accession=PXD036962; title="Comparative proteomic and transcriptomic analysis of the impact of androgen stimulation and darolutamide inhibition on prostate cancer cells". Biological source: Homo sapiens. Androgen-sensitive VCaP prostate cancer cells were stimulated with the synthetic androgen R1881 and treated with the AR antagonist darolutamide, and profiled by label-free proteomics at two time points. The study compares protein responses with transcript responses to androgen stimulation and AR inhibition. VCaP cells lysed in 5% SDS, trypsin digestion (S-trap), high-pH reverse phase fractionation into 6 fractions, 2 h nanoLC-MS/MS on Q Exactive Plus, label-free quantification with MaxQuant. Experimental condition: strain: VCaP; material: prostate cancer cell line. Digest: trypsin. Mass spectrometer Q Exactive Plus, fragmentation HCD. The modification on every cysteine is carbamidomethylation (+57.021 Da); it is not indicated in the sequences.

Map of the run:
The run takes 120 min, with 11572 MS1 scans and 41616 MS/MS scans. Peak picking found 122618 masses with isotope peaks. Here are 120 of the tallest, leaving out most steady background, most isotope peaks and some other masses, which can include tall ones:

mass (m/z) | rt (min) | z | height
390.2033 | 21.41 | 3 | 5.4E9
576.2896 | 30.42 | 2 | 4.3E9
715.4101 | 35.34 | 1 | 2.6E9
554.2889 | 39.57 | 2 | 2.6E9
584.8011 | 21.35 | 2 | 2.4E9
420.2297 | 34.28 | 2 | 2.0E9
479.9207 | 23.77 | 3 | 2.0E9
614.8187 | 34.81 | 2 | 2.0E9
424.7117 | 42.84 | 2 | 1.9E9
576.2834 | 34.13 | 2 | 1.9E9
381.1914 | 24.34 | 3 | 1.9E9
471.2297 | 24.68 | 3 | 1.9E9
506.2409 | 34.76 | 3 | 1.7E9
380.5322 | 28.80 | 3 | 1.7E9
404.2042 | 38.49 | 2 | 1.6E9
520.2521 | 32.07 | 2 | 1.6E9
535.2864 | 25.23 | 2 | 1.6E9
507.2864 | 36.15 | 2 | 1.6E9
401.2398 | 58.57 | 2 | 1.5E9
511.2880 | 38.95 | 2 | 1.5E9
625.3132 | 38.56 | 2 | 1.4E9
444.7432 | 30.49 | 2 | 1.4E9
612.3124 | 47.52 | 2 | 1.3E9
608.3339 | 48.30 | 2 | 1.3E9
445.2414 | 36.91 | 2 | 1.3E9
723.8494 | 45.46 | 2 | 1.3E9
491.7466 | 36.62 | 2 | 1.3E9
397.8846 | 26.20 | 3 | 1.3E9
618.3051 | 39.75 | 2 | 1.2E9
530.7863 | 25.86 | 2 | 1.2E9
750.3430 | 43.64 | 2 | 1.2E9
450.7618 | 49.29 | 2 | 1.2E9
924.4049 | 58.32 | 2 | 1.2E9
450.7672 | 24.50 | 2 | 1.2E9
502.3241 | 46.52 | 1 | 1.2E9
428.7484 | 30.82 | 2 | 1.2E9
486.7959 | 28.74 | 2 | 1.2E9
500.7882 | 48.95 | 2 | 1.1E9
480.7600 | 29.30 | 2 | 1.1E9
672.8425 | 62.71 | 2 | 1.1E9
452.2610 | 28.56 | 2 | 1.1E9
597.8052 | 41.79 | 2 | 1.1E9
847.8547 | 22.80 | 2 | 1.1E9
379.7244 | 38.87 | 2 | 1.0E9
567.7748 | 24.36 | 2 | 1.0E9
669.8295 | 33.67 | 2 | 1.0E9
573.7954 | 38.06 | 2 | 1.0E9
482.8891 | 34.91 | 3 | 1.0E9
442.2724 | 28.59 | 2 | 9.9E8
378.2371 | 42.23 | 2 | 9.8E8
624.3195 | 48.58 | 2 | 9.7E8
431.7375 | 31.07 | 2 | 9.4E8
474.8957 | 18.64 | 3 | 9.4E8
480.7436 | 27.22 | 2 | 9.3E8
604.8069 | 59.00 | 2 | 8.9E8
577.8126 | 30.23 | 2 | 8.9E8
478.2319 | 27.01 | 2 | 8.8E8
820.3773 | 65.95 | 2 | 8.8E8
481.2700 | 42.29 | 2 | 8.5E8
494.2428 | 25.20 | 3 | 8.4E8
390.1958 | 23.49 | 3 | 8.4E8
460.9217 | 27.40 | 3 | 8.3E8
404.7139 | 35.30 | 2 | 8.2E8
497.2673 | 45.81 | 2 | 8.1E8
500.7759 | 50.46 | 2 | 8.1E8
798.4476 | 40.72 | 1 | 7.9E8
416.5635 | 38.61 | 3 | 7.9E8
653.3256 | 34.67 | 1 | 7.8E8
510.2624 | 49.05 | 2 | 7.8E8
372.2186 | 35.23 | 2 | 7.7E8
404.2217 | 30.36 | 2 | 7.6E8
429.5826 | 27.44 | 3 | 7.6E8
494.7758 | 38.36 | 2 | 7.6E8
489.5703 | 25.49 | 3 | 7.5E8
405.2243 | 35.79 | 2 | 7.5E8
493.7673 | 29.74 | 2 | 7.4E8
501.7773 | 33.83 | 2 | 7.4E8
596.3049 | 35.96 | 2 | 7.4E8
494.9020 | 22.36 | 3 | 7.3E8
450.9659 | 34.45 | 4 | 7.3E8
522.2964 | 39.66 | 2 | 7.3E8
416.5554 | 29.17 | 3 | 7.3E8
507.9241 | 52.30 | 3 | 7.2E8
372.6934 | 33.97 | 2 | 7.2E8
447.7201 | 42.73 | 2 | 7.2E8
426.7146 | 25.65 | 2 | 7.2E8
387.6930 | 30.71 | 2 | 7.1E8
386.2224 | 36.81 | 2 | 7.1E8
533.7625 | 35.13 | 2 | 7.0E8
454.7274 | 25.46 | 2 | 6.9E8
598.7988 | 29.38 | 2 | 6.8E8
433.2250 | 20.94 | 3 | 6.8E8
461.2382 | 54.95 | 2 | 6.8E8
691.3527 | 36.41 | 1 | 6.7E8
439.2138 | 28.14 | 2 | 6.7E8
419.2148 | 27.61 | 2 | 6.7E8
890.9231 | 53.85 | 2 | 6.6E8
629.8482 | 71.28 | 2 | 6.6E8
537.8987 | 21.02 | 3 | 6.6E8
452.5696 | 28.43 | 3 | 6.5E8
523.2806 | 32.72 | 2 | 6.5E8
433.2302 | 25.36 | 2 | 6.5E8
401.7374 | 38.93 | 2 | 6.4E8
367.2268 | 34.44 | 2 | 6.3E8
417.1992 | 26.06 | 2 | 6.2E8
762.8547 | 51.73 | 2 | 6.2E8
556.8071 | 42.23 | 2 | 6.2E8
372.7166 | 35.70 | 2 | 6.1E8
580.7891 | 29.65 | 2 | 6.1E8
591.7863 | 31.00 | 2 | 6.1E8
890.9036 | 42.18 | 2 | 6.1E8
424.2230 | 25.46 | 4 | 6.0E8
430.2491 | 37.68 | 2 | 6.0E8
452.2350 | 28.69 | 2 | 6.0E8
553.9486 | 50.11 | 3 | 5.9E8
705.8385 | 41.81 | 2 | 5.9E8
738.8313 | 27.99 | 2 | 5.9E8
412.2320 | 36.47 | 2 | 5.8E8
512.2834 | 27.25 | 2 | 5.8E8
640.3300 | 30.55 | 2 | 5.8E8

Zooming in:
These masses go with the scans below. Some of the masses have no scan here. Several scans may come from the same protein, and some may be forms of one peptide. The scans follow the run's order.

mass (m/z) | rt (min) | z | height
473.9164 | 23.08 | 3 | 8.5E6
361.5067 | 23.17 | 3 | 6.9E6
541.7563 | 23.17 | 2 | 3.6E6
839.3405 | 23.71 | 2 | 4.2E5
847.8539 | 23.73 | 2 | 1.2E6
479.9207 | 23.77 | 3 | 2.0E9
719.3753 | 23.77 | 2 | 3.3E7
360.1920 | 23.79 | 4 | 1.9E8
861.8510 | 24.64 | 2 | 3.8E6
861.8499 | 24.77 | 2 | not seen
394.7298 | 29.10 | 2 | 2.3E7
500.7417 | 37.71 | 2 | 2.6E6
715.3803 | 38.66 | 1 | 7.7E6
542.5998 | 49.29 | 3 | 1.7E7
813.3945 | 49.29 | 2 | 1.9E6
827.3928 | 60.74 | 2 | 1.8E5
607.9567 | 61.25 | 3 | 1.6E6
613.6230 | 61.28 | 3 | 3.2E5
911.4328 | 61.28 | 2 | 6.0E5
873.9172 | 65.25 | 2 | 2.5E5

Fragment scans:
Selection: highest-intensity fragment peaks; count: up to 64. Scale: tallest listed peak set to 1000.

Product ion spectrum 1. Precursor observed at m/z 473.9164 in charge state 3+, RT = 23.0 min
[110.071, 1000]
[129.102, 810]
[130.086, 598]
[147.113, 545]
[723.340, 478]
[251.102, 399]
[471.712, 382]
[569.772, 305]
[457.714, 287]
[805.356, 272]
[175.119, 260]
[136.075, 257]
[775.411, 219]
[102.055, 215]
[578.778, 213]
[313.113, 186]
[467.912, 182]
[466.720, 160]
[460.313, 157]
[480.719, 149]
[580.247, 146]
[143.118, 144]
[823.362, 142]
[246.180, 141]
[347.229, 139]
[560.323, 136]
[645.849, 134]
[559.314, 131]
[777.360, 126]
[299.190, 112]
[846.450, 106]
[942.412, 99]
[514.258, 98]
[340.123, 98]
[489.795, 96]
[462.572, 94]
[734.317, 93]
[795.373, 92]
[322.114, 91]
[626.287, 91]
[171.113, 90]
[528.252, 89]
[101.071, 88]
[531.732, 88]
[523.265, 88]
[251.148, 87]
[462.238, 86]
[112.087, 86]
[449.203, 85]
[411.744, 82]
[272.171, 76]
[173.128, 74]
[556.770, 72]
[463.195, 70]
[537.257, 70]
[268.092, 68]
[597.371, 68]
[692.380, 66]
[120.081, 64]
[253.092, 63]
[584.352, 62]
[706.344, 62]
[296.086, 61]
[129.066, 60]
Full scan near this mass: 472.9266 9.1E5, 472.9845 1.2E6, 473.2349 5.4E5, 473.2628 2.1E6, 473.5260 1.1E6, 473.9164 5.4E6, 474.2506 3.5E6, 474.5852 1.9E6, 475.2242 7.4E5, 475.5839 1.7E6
Annotation: 147.11 (y1) | 246.18 (y2) | 347.23 (y3) | 460.31 (y4) | 597.37 (y5) | 299.19 (y5 2+) | 411.74 (y8 2+) | 489.80 (y9 2+) | 645.85 (y12 2+) | 823.36 (b8) | 480.72 (b9 2+) | 537.26 (b10 2+) | 129.10 (y1-H2O) | 130.09 (y1-NH3) | 296.09 (b3-H2O) | 580.25 (b5-H2O) | 734.32 (b7-H2O) | 805.36 (b8-H2O) | 942.41 (b9-H2O) | 471.71 (b9-H2O 2+) | 528.25 (b10-H2O 2+) | 578.78 (b11-H2O 2+) | 102.06 (a1) | 795.37 (a8) | 467.91 (precursor-H2O 3+) | 129.07 (int GA) | 251.15 (int HL) | 313.11 (int D[Dehydrated]SQ) | 101.07 (Imm-Q) | 110.07 (Imm-H) | 112.09 (Imm-R-NH3)
Peptide candidates:
- ED[Dehydrated]SQRPGAHLTVK (0.65)
- EDS[Dehydrated]QRPGAHLTVK (0.20)
These differ only in where the modification sits.
Source protein: Heterogeneous nuclear ribonucleoprotein A1 (HNRNPA1, P09651) (or a close relative)

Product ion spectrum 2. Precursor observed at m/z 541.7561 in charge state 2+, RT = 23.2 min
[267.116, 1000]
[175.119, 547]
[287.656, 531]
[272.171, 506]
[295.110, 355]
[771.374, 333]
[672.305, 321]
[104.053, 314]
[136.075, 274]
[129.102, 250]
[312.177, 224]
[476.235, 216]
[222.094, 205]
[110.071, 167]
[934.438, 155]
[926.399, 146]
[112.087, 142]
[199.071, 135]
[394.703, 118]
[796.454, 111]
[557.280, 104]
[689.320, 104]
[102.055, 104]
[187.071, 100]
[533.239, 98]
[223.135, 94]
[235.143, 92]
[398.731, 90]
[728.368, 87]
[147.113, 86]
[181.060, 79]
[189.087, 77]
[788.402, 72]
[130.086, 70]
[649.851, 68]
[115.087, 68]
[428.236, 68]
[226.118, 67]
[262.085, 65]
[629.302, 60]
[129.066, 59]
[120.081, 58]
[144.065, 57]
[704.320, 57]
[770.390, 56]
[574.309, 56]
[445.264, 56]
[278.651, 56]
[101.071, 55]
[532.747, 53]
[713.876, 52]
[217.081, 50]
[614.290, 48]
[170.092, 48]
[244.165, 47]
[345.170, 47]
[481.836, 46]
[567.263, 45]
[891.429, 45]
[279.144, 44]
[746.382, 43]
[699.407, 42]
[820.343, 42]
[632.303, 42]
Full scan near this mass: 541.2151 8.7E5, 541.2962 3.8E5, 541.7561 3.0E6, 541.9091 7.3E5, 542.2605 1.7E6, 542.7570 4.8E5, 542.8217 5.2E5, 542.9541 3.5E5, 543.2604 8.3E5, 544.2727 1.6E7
Annotation: 175.12 (y1) | 445.26 (y3) | 574.31 (y4) | 287.66 (y4 2+) | 345.17 (y5 2+) | 788.40 (y6) | 394.70 (y6 2+) | 476.24 (y7 2+) | 295.11 (b2) | 428.24 (y3-NH3) | 557.28 (y4-NH3) | 278.65 (y4-H2O 2+) | 279.14 (y4-NH3 2+) | 672.31 (y5-NH3) | 770.39 (y6-H2O) | 771.37 (y6-NH3) | 934.44 (y7-NH3) | 267.12 (a2) | 532.75 (precursor-H2O 2+) | 533.24 (precursor-NH3 2+) | 102.06 (Imm-E) | 104.05 (Imm-M) | 112.09 (Imm-R-NH3) | 136.08 (Imm-Y)
Peptide candidates:
- MYVDENRR (0.99)
Source protein: Brefeldin A-inhibited guanine nucleotide-exchange protein 2 (ARFGEF2, Q9Y6D5)

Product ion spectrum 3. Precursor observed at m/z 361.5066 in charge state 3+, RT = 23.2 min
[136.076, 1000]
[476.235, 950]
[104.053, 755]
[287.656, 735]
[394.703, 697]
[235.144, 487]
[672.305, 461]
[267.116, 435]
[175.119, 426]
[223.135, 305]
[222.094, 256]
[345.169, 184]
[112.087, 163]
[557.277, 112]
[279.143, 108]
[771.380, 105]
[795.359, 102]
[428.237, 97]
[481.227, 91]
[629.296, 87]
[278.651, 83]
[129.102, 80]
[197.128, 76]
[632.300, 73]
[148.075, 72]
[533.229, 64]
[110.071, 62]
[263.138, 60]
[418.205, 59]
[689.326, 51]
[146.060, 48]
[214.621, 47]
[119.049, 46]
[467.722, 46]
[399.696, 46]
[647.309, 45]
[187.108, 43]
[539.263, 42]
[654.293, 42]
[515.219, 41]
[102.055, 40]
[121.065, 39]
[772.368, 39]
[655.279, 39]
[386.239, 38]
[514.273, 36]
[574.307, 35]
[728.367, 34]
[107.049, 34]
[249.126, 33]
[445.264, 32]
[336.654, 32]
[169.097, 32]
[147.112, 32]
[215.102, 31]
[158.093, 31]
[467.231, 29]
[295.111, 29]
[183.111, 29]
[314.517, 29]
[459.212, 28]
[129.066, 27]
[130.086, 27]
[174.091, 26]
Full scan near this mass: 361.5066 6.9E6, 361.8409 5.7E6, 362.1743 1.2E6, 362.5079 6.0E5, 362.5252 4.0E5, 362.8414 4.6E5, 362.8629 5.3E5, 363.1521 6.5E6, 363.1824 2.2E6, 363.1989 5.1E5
The same neutral mass as scan 2, at another charge and at about the same time. The peaks in common include scan 2's b2, y1, y3, y4, y4 2+, y5 2+, y6 2+ and y7 2+.
Annotation: 175.12 (y1) | 445.26 (y3) | 223.14 (y3 2+) | 574.31 (y4) | 287.66 (y4 2+) | 689.33 (y5) | 345.17 (y5 2+) | 394.70 (y6 2+) | 476.24 (y7 2+) | 295.11 (b2) | 158.09 (y1-NH3) | 428.24 (y3-NH3) | 214.62 (y3-NH3 2+) | 557.28 (y4-NH3) | 278.65 (y4-H2O 2+) | 279.14 (y4-NH3 2+) | 672.31 (y5-NH3) | 336.65 (y5-NH3 2+) | 771.38 (y6-NH3) | 467.23 (y7-H2O 2+) | 467.72 (y7-NH3 2+) | 267.12 (a2) | 187.11 (int VD-CO) | 215.10 (int VD) | 235.14 (int YV-CO) | 263.14 (int YV) | 515.22 (int DENR) | 102.06 (Imm-E) | 104.05 (Imm-M) | 112.09 (Imm-R-NH3) | 136.08 (Imm-Y)
Peptide candidates:
- MYVDENRR (0.99)
Source protein: Brefeldin A-inhibited guanine nucleotide-exchange protein 2 (ARFGEF2, Q9Y6D5)

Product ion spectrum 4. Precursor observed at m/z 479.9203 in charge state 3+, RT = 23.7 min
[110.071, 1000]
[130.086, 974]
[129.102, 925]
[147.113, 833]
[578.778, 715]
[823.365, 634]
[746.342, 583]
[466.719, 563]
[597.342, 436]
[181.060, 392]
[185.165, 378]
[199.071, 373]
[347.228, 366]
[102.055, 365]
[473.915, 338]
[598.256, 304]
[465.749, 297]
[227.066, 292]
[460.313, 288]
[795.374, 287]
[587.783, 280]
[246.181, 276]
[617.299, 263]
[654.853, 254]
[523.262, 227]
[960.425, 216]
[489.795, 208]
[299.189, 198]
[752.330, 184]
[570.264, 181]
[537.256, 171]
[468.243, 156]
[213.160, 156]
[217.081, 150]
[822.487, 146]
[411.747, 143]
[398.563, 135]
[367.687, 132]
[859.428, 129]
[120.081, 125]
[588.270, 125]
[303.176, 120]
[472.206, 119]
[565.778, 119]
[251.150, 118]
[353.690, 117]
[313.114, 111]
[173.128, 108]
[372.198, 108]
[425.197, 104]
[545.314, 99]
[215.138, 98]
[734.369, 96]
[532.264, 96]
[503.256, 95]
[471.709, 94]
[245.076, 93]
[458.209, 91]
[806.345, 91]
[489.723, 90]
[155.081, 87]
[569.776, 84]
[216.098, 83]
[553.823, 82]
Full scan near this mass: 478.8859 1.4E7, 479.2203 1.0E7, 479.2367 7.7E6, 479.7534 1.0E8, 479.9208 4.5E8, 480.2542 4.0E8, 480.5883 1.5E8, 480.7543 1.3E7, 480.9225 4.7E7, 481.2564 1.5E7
Annotation: 147.11 (y1) | 246.18 (y2) | 347.23 (y3) | 460.31 (y4) | 299.19 (y5 2+) | 822.49 (y8) | 411.75 (y8 2+) | 489.80 (y9 2+) | 553.82 (y10 2+) | 597.34 (y11 2+) | 398.56 (y11 3+) | 654.85 (y12 2+) | 245.08 (b2) | 489.72 (b9 2+) | 129.10 (y1-H2O) | 130.09 (y1-NH3) | 545.31 (y10-NH3 2+) | 227.07 (b2-H2O) | 598.26 (b5-H2O) | 752.33 (b7-H2O) | 823.37 (b8-H2O) | 960.43 (b9-H2O) | 537.26 (b10-H2O 2+) | 587.78 (b11-H2O 2+) | 588.27 (b11-NH3 2+) | 102.06 (a1) | 217.08 (a2) | 473.92 (precursor-H2O 3+) | 155.08 (int PG) | 215.14 (int LT) | 216.10 (int SQ) | 251.15 (int HL) | 372.20 (int SQR) | 110.07 (Imm-H)
Peptide candidates:
- EDSQRPGAHLTVK (0.99)
Source protein: Heterogeneous nuclear ribonucleoprotein A1 (HNRNPA1, P09651) (or a close relative)

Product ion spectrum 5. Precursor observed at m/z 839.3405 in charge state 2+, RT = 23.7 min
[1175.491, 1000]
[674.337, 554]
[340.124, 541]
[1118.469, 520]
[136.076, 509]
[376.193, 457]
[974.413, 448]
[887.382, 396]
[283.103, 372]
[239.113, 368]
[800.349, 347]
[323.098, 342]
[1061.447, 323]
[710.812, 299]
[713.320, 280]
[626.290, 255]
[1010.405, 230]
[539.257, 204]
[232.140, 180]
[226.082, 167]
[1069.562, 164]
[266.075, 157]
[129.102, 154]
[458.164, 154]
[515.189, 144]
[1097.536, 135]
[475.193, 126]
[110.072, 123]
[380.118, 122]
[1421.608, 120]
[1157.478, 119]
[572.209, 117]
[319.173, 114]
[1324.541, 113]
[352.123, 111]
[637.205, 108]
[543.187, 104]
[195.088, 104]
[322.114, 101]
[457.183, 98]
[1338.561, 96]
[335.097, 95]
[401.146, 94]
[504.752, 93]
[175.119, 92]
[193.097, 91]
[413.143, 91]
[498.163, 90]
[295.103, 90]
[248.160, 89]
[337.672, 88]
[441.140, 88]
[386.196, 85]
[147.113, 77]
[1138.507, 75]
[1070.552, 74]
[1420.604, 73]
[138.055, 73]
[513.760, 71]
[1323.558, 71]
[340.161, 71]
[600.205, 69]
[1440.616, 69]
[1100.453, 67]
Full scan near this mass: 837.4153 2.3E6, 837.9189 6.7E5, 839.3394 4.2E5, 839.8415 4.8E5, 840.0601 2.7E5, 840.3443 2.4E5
Annotation: 175.12 (y1) | 232.14 (y2) | 319.17 (y3) | 376.19 (y4) | 539.26 (y5) | 626.29 (y6) | 713.32 (y7) | 800.35 (y8) | 887.38 (y9) | 974.41 (y10) | 1061.45 (y11) | 1118.47 (y12) | 1175.49 (y13) | 1338.56 (y14) | 226.08 (b2) | 283.10 (b3) | 340.12 (b4) | 1100.45 (y12-H2O) | 1157.48 (y13-H2O) | 266.08 (b3-NH3) | 322.11 (b4-H2O) | 323.10 (b4-NH3) | 543.19 (b6-NH3) | 600.21 (b7-NH3) | 136.08 (Imm-Y)
Peptide candidates:
- N[Ammonia-loss]QGGYGGSSSSSSYGSGR (0.70)
Source protein: Heterogeneous nuclear ribonucleoprotein A1 (HNRNPA1, P09651) (or a close relative), if the peptide is right

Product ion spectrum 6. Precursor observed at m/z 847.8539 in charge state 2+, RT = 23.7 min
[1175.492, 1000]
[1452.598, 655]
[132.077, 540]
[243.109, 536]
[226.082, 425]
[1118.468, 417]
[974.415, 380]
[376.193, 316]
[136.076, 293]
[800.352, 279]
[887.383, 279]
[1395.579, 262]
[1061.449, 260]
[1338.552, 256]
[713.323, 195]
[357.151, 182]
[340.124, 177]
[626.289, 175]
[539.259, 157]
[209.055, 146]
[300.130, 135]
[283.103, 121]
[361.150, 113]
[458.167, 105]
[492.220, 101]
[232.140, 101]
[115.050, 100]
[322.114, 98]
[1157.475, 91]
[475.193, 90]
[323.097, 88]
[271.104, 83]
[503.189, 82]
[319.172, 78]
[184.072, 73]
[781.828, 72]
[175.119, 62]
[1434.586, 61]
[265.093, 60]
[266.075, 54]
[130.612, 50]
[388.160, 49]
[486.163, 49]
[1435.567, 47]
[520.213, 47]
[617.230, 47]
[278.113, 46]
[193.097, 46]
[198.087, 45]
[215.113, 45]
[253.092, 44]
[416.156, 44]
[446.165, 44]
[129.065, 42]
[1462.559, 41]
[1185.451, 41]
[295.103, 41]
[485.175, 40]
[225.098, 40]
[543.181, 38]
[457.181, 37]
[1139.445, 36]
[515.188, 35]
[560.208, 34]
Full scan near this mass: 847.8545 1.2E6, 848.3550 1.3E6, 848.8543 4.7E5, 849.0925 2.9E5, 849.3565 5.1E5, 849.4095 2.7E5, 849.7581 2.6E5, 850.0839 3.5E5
Annotation: 175.12 (y1) | 232.14 (y2) | 319.17 (y3) | 376.19 (y4) | 539.26 (y5) | 626.29 (y6) | 713.32 (y7) | 800.35 (y8) | 887.38 (y9) | 974.42 (y10) | 1061.45 (y11) | 1118.47 (y12) | 1175.49 (y13) | 1338.55 (y14) | 1395.58 (y15) | 1452.60 (y16) | 243.11 (b2) | 300.13 (b3) | 357.15 (b4) | 520.21 (b5) | 1157.48 (y13-H2O) | 1434.59 (y16-H2O) | 1435.57 (y16-NH3) | 781.83 (y17-H2O 2+) | 225.10 (b2-H2O) | 226.08 (b2-NH3) | 283.10 (b3-NH3) | 340.12 (b4-NH3) | 503.19 (b5-NH3) | 560.21 (b6-NH3) | 617.23 (b7-NH3) | 215.11 (a2) | 492.22 (a5) | 115.05 (int GG) | 278.11 (int GGY) | 136.08 (Imm-Y)
Peptide candidates:
- NQGGYGGSSSSSSYGSGR (0.99)
Source protein: Heterogeneous nuclear ribonucleoprotein A1 (HNRNPA1, P09651) (or a close relative)

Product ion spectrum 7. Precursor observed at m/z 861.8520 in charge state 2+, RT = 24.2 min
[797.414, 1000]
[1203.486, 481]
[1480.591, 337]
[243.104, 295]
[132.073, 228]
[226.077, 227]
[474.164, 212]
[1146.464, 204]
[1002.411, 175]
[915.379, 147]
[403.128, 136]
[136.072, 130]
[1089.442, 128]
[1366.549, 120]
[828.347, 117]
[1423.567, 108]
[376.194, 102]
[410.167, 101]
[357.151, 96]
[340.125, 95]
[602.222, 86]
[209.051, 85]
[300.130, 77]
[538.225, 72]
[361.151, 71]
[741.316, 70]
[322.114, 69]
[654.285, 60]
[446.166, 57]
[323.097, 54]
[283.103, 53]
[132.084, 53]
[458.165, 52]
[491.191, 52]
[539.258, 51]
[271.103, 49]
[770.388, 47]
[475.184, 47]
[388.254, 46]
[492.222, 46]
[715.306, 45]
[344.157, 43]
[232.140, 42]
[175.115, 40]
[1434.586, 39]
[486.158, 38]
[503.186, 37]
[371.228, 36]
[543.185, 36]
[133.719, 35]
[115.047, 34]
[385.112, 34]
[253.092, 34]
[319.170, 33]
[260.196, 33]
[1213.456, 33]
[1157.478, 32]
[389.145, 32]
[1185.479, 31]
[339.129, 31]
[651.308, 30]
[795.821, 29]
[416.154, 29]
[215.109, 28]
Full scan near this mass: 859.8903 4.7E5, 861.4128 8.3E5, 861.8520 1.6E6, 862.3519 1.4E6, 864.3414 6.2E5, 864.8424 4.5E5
Relative to scan 6, this peptide measures about 28.00 Da heavier. Recurring here: that scan's b3, b4, y2, y3, y4 and y5. Shifted by that mass: scan 6's y6 to 654.29, y7 to 741.32, y8 to 828.35, y9 to 915.38, y10 to 1002.41.
Annotation: 232.14 (y2) | 319.17 (y3) | 376.19 (y4) | 539.26 (y5) | 654.29 (y6) | 741.32 (y7) | 828.35 (y8) | 915.38 (y9) | 1002.41 (y10) | 1089.44 (y11) | 1146.46 (y12) | 1203.49 (y13) | 1366.55 (y14) | 1423.57 (y15) | 1480.59 (y16) | 300.13 (b3) | 357.15 (b4) | 1185.48 (y13-H2O) | 795.82 (y17-H2O 2+) | 283.10 (b3-NH3) | 340.13 (b4-NH3) | 503.19 (b5-NH3)
Peptide candidates:
- NQGGYGGSSSSSS[Formyl]YGSGR (0.85)
Source protein: Heterogeneous nuclear ribonucleoprotein A1 (HNRNPA1, P09651) (or a close relative)

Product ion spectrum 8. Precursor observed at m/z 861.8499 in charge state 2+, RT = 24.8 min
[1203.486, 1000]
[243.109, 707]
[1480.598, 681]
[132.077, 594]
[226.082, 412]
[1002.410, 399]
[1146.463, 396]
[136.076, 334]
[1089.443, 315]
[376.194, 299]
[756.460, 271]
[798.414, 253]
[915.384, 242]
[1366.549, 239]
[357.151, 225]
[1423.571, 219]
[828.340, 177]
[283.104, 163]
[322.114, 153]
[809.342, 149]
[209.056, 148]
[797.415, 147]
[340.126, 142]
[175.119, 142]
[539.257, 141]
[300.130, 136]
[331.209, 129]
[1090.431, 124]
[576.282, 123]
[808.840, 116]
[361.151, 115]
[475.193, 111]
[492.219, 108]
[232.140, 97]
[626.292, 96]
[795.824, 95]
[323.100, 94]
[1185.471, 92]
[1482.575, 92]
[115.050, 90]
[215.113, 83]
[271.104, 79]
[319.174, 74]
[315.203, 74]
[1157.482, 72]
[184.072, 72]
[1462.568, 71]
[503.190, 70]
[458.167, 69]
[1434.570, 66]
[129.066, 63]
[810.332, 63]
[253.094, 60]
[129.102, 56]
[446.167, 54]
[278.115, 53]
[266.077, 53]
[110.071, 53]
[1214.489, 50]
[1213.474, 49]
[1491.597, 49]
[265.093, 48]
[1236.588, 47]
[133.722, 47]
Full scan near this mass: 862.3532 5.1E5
Annotation: 175.12 (y1) | 232.14 (y2) | 319.17 (y3) | 376.19 (y4) | 539.26 (y5) | 626.29 (y6) | 828.34 (y8) | 915.38 (y9) | 1002.41 (y10) | 1089.44 (y11) | 1146.46 (y12) | 1203.49 (y13) | 1366.55 (y14) | 1423.57 (y15) | 1480.60 (y16) | 243.11 (b2) | 300.13 (b3) | 357.15 (b4) | 810.33 (y8-H2O) | 1185.47 (y13-H2O) | 1462.57 (y16-H2O) | 795.82 (y17-H2O 2+) | 226.08 (b2-NH3) | 283.10 (b3-NH3) | 340.13 (b4-NH3) | 503.19 (b5-NH3) | 215.11 (a2) | 115.05 (int GG) | 278.12 (int GGY) | 136.08 (Imm-Y)
Peptide candidates:
- NQGGYGGSSSS[Formyl]SSYGSGR (0.40)
- NQGGYGGSSSSS[Formyl]SYGSGR (0.40)
These differ only in where the modification sits.
Source protein: Heterogeneous nuclear ribonucleoprotein A1 (HNRNPA1, P09651) (or a close relative)

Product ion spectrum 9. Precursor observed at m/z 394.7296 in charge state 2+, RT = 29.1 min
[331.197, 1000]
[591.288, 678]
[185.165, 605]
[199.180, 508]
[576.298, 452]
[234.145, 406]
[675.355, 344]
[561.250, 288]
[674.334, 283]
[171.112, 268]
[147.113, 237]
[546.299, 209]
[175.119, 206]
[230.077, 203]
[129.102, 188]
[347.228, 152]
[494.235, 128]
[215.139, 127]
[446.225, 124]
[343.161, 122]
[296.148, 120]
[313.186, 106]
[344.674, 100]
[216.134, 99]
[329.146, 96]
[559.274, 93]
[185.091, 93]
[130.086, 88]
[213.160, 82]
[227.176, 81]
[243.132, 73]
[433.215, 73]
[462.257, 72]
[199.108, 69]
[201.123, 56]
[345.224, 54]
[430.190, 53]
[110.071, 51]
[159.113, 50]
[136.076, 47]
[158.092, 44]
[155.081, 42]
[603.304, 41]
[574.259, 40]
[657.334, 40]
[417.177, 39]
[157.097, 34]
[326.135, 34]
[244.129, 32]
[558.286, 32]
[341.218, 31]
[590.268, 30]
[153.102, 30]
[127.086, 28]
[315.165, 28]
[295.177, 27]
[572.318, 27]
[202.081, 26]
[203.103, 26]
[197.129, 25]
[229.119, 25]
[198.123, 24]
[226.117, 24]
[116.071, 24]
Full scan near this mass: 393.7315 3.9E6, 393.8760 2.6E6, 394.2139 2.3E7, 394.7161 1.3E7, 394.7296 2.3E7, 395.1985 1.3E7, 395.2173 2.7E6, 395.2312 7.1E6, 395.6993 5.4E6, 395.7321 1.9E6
Annotation: 147.11 (y1) | 234.15 (y2) | 347.23 (y3) | 462.26 (y4) | 576.30 (y5) | 213.16 (b2) | 129.10 (y1-H2O) | 130.09 (y1-NH3) | 216.13 (y2-H2O) | 558.29 (y5-H2O) | 559.27 (y5-NH3) | 185.17 (a2) | 329.15 (int VND) | 343.16 (int NDL) | 430.19 (int NDLS)
Peptide candidates:
- LVNDLSK (0.99)
Source protein: Brefeldin A-inhibited guanine nucleotide-exchange protein 2 (ARFGEF2, Q9Y6D5) (or a close relative)
Another precursor seems to contribute: LLDDPSK (2+, m/z 394.21): 227.18 (b2) | 331.20 (y3) | 446.23 (y4) | 561.25 (y5) | 674.33 (y6)

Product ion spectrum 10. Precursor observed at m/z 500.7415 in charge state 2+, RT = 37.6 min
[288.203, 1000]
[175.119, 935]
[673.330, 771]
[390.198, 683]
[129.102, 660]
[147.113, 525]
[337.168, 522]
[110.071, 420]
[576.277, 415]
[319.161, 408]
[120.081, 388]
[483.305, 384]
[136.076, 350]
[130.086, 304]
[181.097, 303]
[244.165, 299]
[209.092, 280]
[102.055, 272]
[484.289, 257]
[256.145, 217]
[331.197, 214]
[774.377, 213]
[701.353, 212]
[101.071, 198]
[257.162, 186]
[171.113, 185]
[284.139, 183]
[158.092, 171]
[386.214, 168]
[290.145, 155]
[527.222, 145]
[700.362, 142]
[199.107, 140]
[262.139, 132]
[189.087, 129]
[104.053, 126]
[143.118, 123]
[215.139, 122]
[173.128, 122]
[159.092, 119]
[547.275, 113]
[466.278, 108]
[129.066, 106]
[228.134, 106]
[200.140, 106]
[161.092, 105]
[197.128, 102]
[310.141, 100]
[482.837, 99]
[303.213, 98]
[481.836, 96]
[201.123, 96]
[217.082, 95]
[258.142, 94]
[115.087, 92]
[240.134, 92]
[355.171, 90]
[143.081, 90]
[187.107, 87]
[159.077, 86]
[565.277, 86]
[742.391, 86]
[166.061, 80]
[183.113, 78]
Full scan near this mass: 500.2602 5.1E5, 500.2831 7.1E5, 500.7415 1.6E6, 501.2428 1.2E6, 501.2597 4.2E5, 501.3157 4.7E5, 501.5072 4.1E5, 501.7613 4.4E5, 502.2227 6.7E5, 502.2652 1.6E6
Annotation: 147.11 (y1) | 262.14 (y2) | 319.16 (y3) | 390.20 (y4) | 576.28 (y5) | 673.33 (y6) | 337.17 (y6 2+) | 774.38 (y7) | 129.10 (y1-H2O) | 130.09 (y1-NH3) | 209.09 (b2-H2O) | 310.14 (b3-H2O) | 102.06 (a1) | 199.11 (a2) | 527.22 (int PWAGD) | 159.09 (Imm-W)
Peptide candidates:
- EPTPWAGDK (0.99)
Source protein: Male-specific lethal 1 homolog (MSL1, Q68DK7)

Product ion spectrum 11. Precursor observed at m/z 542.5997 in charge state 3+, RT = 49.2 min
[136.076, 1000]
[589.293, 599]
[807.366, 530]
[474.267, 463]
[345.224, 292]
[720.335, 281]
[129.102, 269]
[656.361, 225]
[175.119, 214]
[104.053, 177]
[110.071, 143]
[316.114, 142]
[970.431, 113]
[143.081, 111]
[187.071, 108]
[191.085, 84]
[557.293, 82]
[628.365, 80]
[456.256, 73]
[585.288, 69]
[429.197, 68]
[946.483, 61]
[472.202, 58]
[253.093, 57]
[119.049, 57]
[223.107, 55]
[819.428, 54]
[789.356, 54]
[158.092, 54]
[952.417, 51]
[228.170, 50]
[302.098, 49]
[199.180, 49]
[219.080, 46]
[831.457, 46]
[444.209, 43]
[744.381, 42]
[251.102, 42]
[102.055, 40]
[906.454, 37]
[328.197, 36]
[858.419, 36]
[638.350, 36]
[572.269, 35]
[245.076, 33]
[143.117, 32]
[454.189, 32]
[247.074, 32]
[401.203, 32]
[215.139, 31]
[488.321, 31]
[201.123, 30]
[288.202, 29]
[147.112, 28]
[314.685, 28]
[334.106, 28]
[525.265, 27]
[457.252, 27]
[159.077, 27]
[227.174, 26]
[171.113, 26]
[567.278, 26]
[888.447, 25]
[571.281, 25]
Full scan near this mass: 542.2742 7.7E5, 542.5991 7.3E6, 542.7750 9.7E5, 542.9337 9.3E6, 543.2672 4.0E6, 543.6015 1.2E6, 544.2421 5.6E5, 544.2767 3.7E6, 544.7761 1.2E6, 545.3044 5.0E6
Annotation: 175.12 (y1) | 288.20 (y2) | 345.22 (y3) | 474.27 (y4) | 589.29 (y5) | 720.34 (y6) | 807.37 (y7) | 970.43 (y8) | 228.17 (b2) | 656.36 (b6) | 819.43 (b7) | 906.45 (b8) | 158.09 (y1-NH3) | 328.20 (y3-NH3) | 456.26 (y4-H2O) | 571.28 (y5-H2O) | 572.27 (y5-NH3) | 789.36 (y7-H2O) | 952.42 (y8-H2O) | 525.27 (b5-H2O) | 638.35 (b6-H2O) | 888.45 (b8-H2O) | 628.37 (a6) | 143.12 (int GI-CO) | 159.08 (int GE-CO) | 171.11 (int GI) | 187.07 (int GE) | 191.09 (int SM-CO) | 219.08 (int SM) | 223.11 (int YS-CO) | 245.08 (int DE) | 247.07 (int MD) | 251.10 (int YS) | 302.10 (int DEG) | 316.11 (int GEE) | 334.11 (int SMD) | 429.20 (int GEEI) | 444.21 (int KGEE) | 102.06 (Imm-E) | 104.05 (Imm-M) | 136.08 (Imm-Y)
Peptide candidates:
- VKGEEIYSMDEGIR (0.98)
Source protein: Importin-9 (IPO9, Q96P70)

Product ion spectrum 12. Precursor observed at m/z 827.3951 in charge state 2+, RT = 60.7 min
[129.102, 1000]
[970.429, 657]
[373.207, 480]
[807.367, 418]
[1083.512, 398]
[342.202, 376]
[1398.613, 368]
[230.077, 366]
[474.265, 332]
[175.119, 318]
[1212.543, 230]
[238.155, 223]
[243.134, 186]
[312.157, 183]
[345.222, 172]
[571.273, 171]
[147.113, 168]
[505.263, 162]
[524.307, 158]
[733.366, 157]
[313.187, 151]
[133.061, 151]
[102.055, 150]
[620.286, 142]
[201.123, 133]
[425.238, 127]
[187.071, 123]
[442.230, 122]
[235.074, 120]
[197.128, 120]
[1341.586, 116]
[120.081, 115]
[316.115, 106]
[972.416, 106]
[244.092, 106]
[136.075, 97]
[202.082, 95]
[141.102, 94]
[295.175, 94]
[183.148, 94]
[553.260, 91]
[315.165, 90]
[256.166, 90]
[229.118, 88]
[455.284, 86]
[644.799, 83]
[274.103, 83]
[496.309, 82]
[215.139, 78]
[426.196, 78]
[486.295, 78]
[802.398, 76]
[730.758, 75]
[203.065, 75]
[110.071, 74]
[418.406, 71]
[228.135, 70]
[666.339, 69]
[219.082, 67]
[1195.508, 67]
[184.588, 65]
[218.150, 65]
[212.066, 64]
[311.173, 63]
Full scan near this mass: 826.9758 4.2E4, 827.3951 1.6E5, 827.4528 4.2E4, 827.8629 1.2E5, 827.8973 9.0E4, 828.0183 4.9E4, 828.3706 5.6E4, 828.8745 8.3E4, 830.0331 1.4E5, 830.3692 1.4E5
Compared with scan 11, the neutral mass is about 28.00 Da heavier. The peaks in common include that scan's y1, y3, y4, y7 and y8. Moved by the same mass: that scan's b2 to 256.17.
Annotation: 175.12 (y1) | 345.22 (y3) | 474.27 (y4) | 807.37 (y7) | 970.43 (y8) | 1083.51 (y9) | 1212.54 (y10) | 1341.59 (y11) | 1398.61 (y12) | 256.17 (b2) | 313.19 (b3) | 442.23 (b4) | 571.27 (b5) | 238.16 (b2-H2O) | 295.18 (b3-H2O) | 553.26 (b5-H2O) | 666.34 (b6-H2O) | 315.17 (int KGE) | 316.12 (int GEE) | 102.06 (Imm-E) | 136.08 (Imm-Y)
Peptide candidates:
- [Formyl]-VKGEEIYSMDEGIR (0.80)
- VK[Formyl]GEEIYSMDEGIR (0.10)
These differ only in where the modification sits.
Source protein: Importin-9 (IPO9, Q96P70)

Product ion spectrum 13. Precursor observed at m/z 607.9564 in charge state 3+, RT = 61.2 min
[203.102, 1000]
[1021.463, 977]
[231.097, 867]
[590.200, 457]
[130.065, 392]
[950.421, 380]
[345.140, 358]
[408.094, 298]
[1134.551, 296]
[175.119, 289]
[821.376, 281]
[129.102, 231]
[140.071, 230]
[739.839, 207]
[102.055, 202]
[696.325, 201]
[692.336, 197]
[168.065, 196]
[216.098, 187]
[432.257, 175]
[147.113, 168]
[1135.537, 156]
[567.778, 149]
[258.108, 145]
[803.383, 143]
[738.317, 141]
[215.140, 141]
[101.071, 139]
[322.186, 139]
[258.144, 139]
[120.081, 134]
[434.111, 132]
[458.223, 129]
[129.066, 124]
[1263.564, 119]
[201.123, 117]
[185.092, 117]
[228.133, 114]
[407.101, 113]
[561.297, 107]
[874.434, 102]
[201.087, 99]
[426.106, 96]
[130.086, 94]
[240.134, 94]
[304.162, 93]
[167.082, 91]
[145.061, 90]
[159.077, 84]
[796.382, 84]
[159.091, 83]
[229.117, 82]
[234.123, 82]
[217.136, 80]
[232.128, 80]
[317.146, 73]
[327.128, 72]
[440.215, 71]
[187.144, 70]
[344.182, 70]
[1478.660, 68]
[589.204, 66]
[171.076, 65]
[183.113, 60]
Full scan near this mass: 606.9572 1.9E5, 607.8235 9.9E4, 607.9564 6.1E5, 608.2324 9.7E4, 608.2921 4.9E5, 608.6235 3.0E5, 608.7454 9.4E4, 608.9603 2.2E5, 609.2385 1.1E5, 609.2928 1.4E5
Annotation: 175.12 (y1) | 304.16 (y2) | 432.26 (y3) | 561.30 (y4) | 692.34 (y5) | 821.38 (y6) | 950.42 (y7) | 1021.46 (y8) | 1134.55 (y9) | 567.78 (y9 2+) | 1263.56 (y10) | 696.33 (y12 2+) | 1478.66 (y13) | 739.84 (y13 2+) | 796.38 (y14 2+) | 231.10 (b2) | 344.18 (b3) | 803.38 (y6-H2O) | 203.10 (a2) | 101.07 (int GA-CO) | 129.07 (int GA) | 145.06 (int SG) | 183.11 (int IS-H2O) | 201.09 (int AE) | 201.12 (int IS) | 216.10 (int SGA) | 240.13 (int EK-H2O) | 258.11 (int GAE) | 258.14 (int EK) | 345.14 (int SGAE) | 102.06 (Imm-E)
Peptide candidates:
- TEISGAEIAEEMEKER (0.99)
Source protein: Arf-GAP with SH3 domain, ANK repeat and PH domain-containing protein 2 (ASAP2, O43150)

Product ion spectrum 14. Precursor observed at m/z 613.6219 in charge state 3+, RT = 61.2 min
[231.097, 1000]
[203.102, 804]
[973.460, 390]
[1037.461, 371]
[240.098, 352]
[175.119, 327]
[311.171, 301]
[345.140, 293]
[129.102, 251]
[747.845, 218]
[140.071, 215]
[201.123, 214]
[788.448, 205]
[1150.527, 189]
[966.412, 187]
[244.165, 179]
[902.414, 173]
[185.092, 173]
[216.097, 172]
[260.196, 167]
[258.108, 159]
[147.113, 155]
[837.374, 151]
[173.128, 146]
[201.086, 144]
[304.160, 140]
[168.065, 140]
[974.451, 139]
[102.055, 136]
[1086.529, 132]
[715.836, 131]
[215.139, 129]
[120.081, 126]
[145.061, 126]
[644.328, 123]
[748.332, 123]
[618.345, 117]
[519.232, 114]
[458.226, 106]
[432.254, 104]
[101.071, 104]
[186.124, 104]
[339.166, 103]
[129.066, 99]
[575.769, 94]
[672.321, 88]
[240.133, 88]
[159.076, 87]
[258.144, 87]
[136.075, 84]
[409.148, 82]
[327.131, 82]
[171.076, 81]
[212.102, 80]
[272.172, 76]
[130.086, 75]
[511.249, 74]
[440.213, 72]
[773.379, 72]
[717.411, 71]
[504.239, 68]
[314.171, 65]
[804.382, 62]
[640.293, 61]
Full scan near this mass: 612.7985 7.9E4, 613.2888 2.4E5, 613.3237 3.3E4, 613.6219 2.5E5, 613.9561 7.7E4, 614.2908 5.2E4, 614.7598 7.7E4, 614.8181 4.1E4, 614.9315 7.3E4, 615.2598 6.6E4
Annotation: 175.12 (y1) | 304.16 (y2) | 432.25 (y3) | 837.37 (y6) | 966.41 (y7) | 1037.46 (y8) | 519.23 (y8 2+) | 1150.53 (y9) | 575.77 (y9 2+) | 640.29 (y10 2+) | 747.85 (y13 2+) | 804.38 (y14 2+) | 231.10 (b2) | 773.38 (y6-CH4SO) | 902.41 (y7-CH4SO) | 973.46 (y8-CH4SO) | 715.84 (y13-CH4SO 2+) | 203.10 (a2) | 216.10 (int SGA) | 240.10 (int GAE-H2O) | 240.13 (int ISG-H2O) | 258.11 (int GAE) | 258.14 (int ISG) | 314.17 (int AEI) | 345.14 (int SGAE) | 102.06 (Imm-E)
Peptide candidates:
- TEISGAEIAEEM[Oxidation]EKER as its M+1 isotope (0.99)
Source protein: Arf-GAP with SH3 domain, ANK repeat and PH domain-containing protein 2 (ASAP2, O43150)

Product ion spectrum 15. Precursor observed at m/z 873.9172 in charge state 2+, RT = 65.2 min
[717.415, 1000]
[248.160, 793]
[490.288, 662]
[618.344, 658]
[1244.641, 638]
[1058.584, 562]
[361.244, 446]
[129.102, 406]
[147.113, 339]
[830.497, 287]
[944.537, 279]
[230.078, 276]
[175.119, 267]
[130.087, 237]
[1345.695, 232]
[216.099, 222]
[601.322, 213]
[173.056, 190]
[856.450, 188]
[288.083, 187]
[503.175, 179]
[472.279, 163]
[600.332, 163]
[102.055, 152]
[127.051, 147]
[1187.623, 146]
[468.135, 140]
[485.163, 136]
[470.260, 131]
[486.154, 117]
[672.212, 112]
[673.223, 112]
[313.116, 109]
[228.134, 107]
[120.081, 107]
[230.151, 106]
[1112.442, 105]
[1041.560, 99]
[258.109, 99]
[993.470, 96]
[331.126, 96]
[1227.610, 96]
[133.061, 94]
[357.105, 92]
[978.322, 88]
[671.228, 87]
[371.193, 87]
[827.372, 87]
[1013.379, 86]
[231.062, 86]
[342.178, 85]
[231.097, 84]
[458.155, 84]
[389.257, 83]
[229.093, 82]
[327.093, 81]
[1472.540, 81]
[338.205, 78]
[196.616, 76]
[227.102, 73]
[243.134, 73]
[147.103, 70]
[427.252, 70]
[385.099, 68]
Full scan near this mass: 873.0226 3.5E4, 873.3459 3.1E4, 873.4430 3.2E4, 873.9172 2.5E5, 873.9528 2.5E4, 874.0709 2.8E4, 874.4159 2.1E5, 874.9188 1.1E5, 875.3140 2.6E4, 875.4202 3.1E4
Annotation: 147.11 (y1) | 248.16 (y2) | 361.24 (y3) | 490.29 (y4) | 618.34 (y5) | 717.42 (y6) | 830.50 (y7) | 944.54 (y8) | 1058.58 (y9) | 1187.62 (y10) | 1244.64 (y11) | 1345.70 (y12) | 173.06 (b2) | 288.08 (b3) | 503.18 (b5) | 129.10 (y1-H2O) | 130.09 (y1-NH3) | 230.15 (y2-H2O) | 472.28 (y4-H2O) | 600.33 (y5-H2O) | 601.32 (y5-NH3) | 1041.56 (y9-NH3) | 1227.61 (y11-NH3) | 385.10 (b4-NH3) | 485.16 (b5-H2O) | 671.23 (b7-H2O) | 672.21 (b7-NH3) | 1013.38 (b10-NH3) | 1112.44 (b11-NH3) | 216.10 (int NT) | 228.13 (int NI) | 229.09 (int NN) | 230.08 (int DN) | 231.06 (int DD) | 243.13 (int EL) | 258.11 (int QE) | 313.12 (int DNT-H2O) | 331.13 (int DNT) | 342.18 (int NNI) | 371.19 (int QEL) | 470.26 (int IVQE) | 102.06 (Imm-E)
Peptide candidates:
- GDDNTGENNIVQELTK (0.90)
Source protein: Arf-GAP with SH3 domain, ANK repeat and PH domain-containing protein 2 (ASAP2, O43150)

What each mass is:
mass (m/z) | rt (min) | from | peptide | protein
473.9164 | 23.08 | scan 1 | ED[Dehydrated]SQRPGAHLTVK (site uncertain) | HNRNPA1 (or a close relative)
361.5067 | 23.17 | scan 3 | MYVDENRR | ARFGEF2
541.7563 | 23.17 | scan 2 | MYVDENRR | ARFGEF2
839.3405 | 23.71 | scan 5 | N[Ammonia-loss]QGGYGGSSSSSSYGSGR (uncertain) | HNRNPA1 (or a close relative), if the peptide is right
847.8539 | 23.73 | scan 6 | NQGGYGGSSSSSSYGSGR | HNRNPA1 (or a close relative)
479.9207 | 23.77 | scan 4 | EDSQRPGAHLTVK | HNRNPA1 (or a close relative)
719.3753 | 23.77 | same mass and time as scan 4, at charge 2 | EDSQRPGAHLTVK | HNRNPA1 (or a close relative)
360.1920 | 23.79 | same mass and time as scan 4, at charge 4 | EDSQRPGAHLTVK | HNRNPA1 (or a close relative)
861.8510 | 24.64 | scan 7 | NQGGYGGSSSSSS[Formyl]YGSGR | HNRNPA1 (or a close relative)
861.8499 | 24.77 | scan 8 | NQGGYGGSSSS[Formyl]SSYGSGR (site uncertain) | HNRNPA1 (or a close relative)
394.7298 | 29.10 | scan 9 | LVNDLSK | ARFGEF2 (or a close relative)
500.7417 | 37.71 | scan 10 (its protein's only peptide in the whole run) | EPTPWAGDK | MSL1 (rests on one peptide)
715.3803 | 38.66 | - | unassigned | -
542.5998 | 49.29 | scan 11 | VKGEEIYSMDEGIR | IPO9
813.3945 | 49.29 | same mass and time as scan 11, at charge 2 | VKGEEIYSMDEGIR | IPO9
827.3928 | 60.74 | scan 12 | [Formyl]-VKGEEIYSMDEGIR (site uncertain) | IPO9
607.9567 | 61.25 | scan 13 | TEISGAEIAEEMEKER | ASAP2
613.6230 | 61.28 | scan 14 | TEISGAEIAEEM[Oxidation]EKER as its M+1 isotope | ASAP2
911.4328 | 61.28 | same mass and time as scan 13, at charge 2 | TEISGAEIAEEMEKER | ASAP2
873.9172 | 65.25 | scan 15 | GDDNTGENNIVQELTK | ASAP2

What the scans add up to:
- Scans 1, 4, 6, 7 and 8: 2 peptides of Heterogeneous nuclear ribonucleoprotein A1 (HNRNPA1, P09651). These scans cover residues 93-105 and 353-370 of its 372 residues. Each could also come from a close relative. Scan 5 may belong here too.
- Scans 2, 3 and 9: 2 peptides of Brefeldin A-inhibited guanine nucleotide-exchange protein 2 (ARFGEF2, Q9Y6D5). These scans cover residues 533-539 and 1669-1676 of its 1785 residues. 1 of the peptides could also come from a close relative.
- Scans 13, 14 and 15: 2 peptides of Arf-GAP with SH3 domain, ANK repeat and PH domain-containing protein 2 (ASAP2, O43150). These scans cover residues 176-191 and 406-421 of its 1006 residues.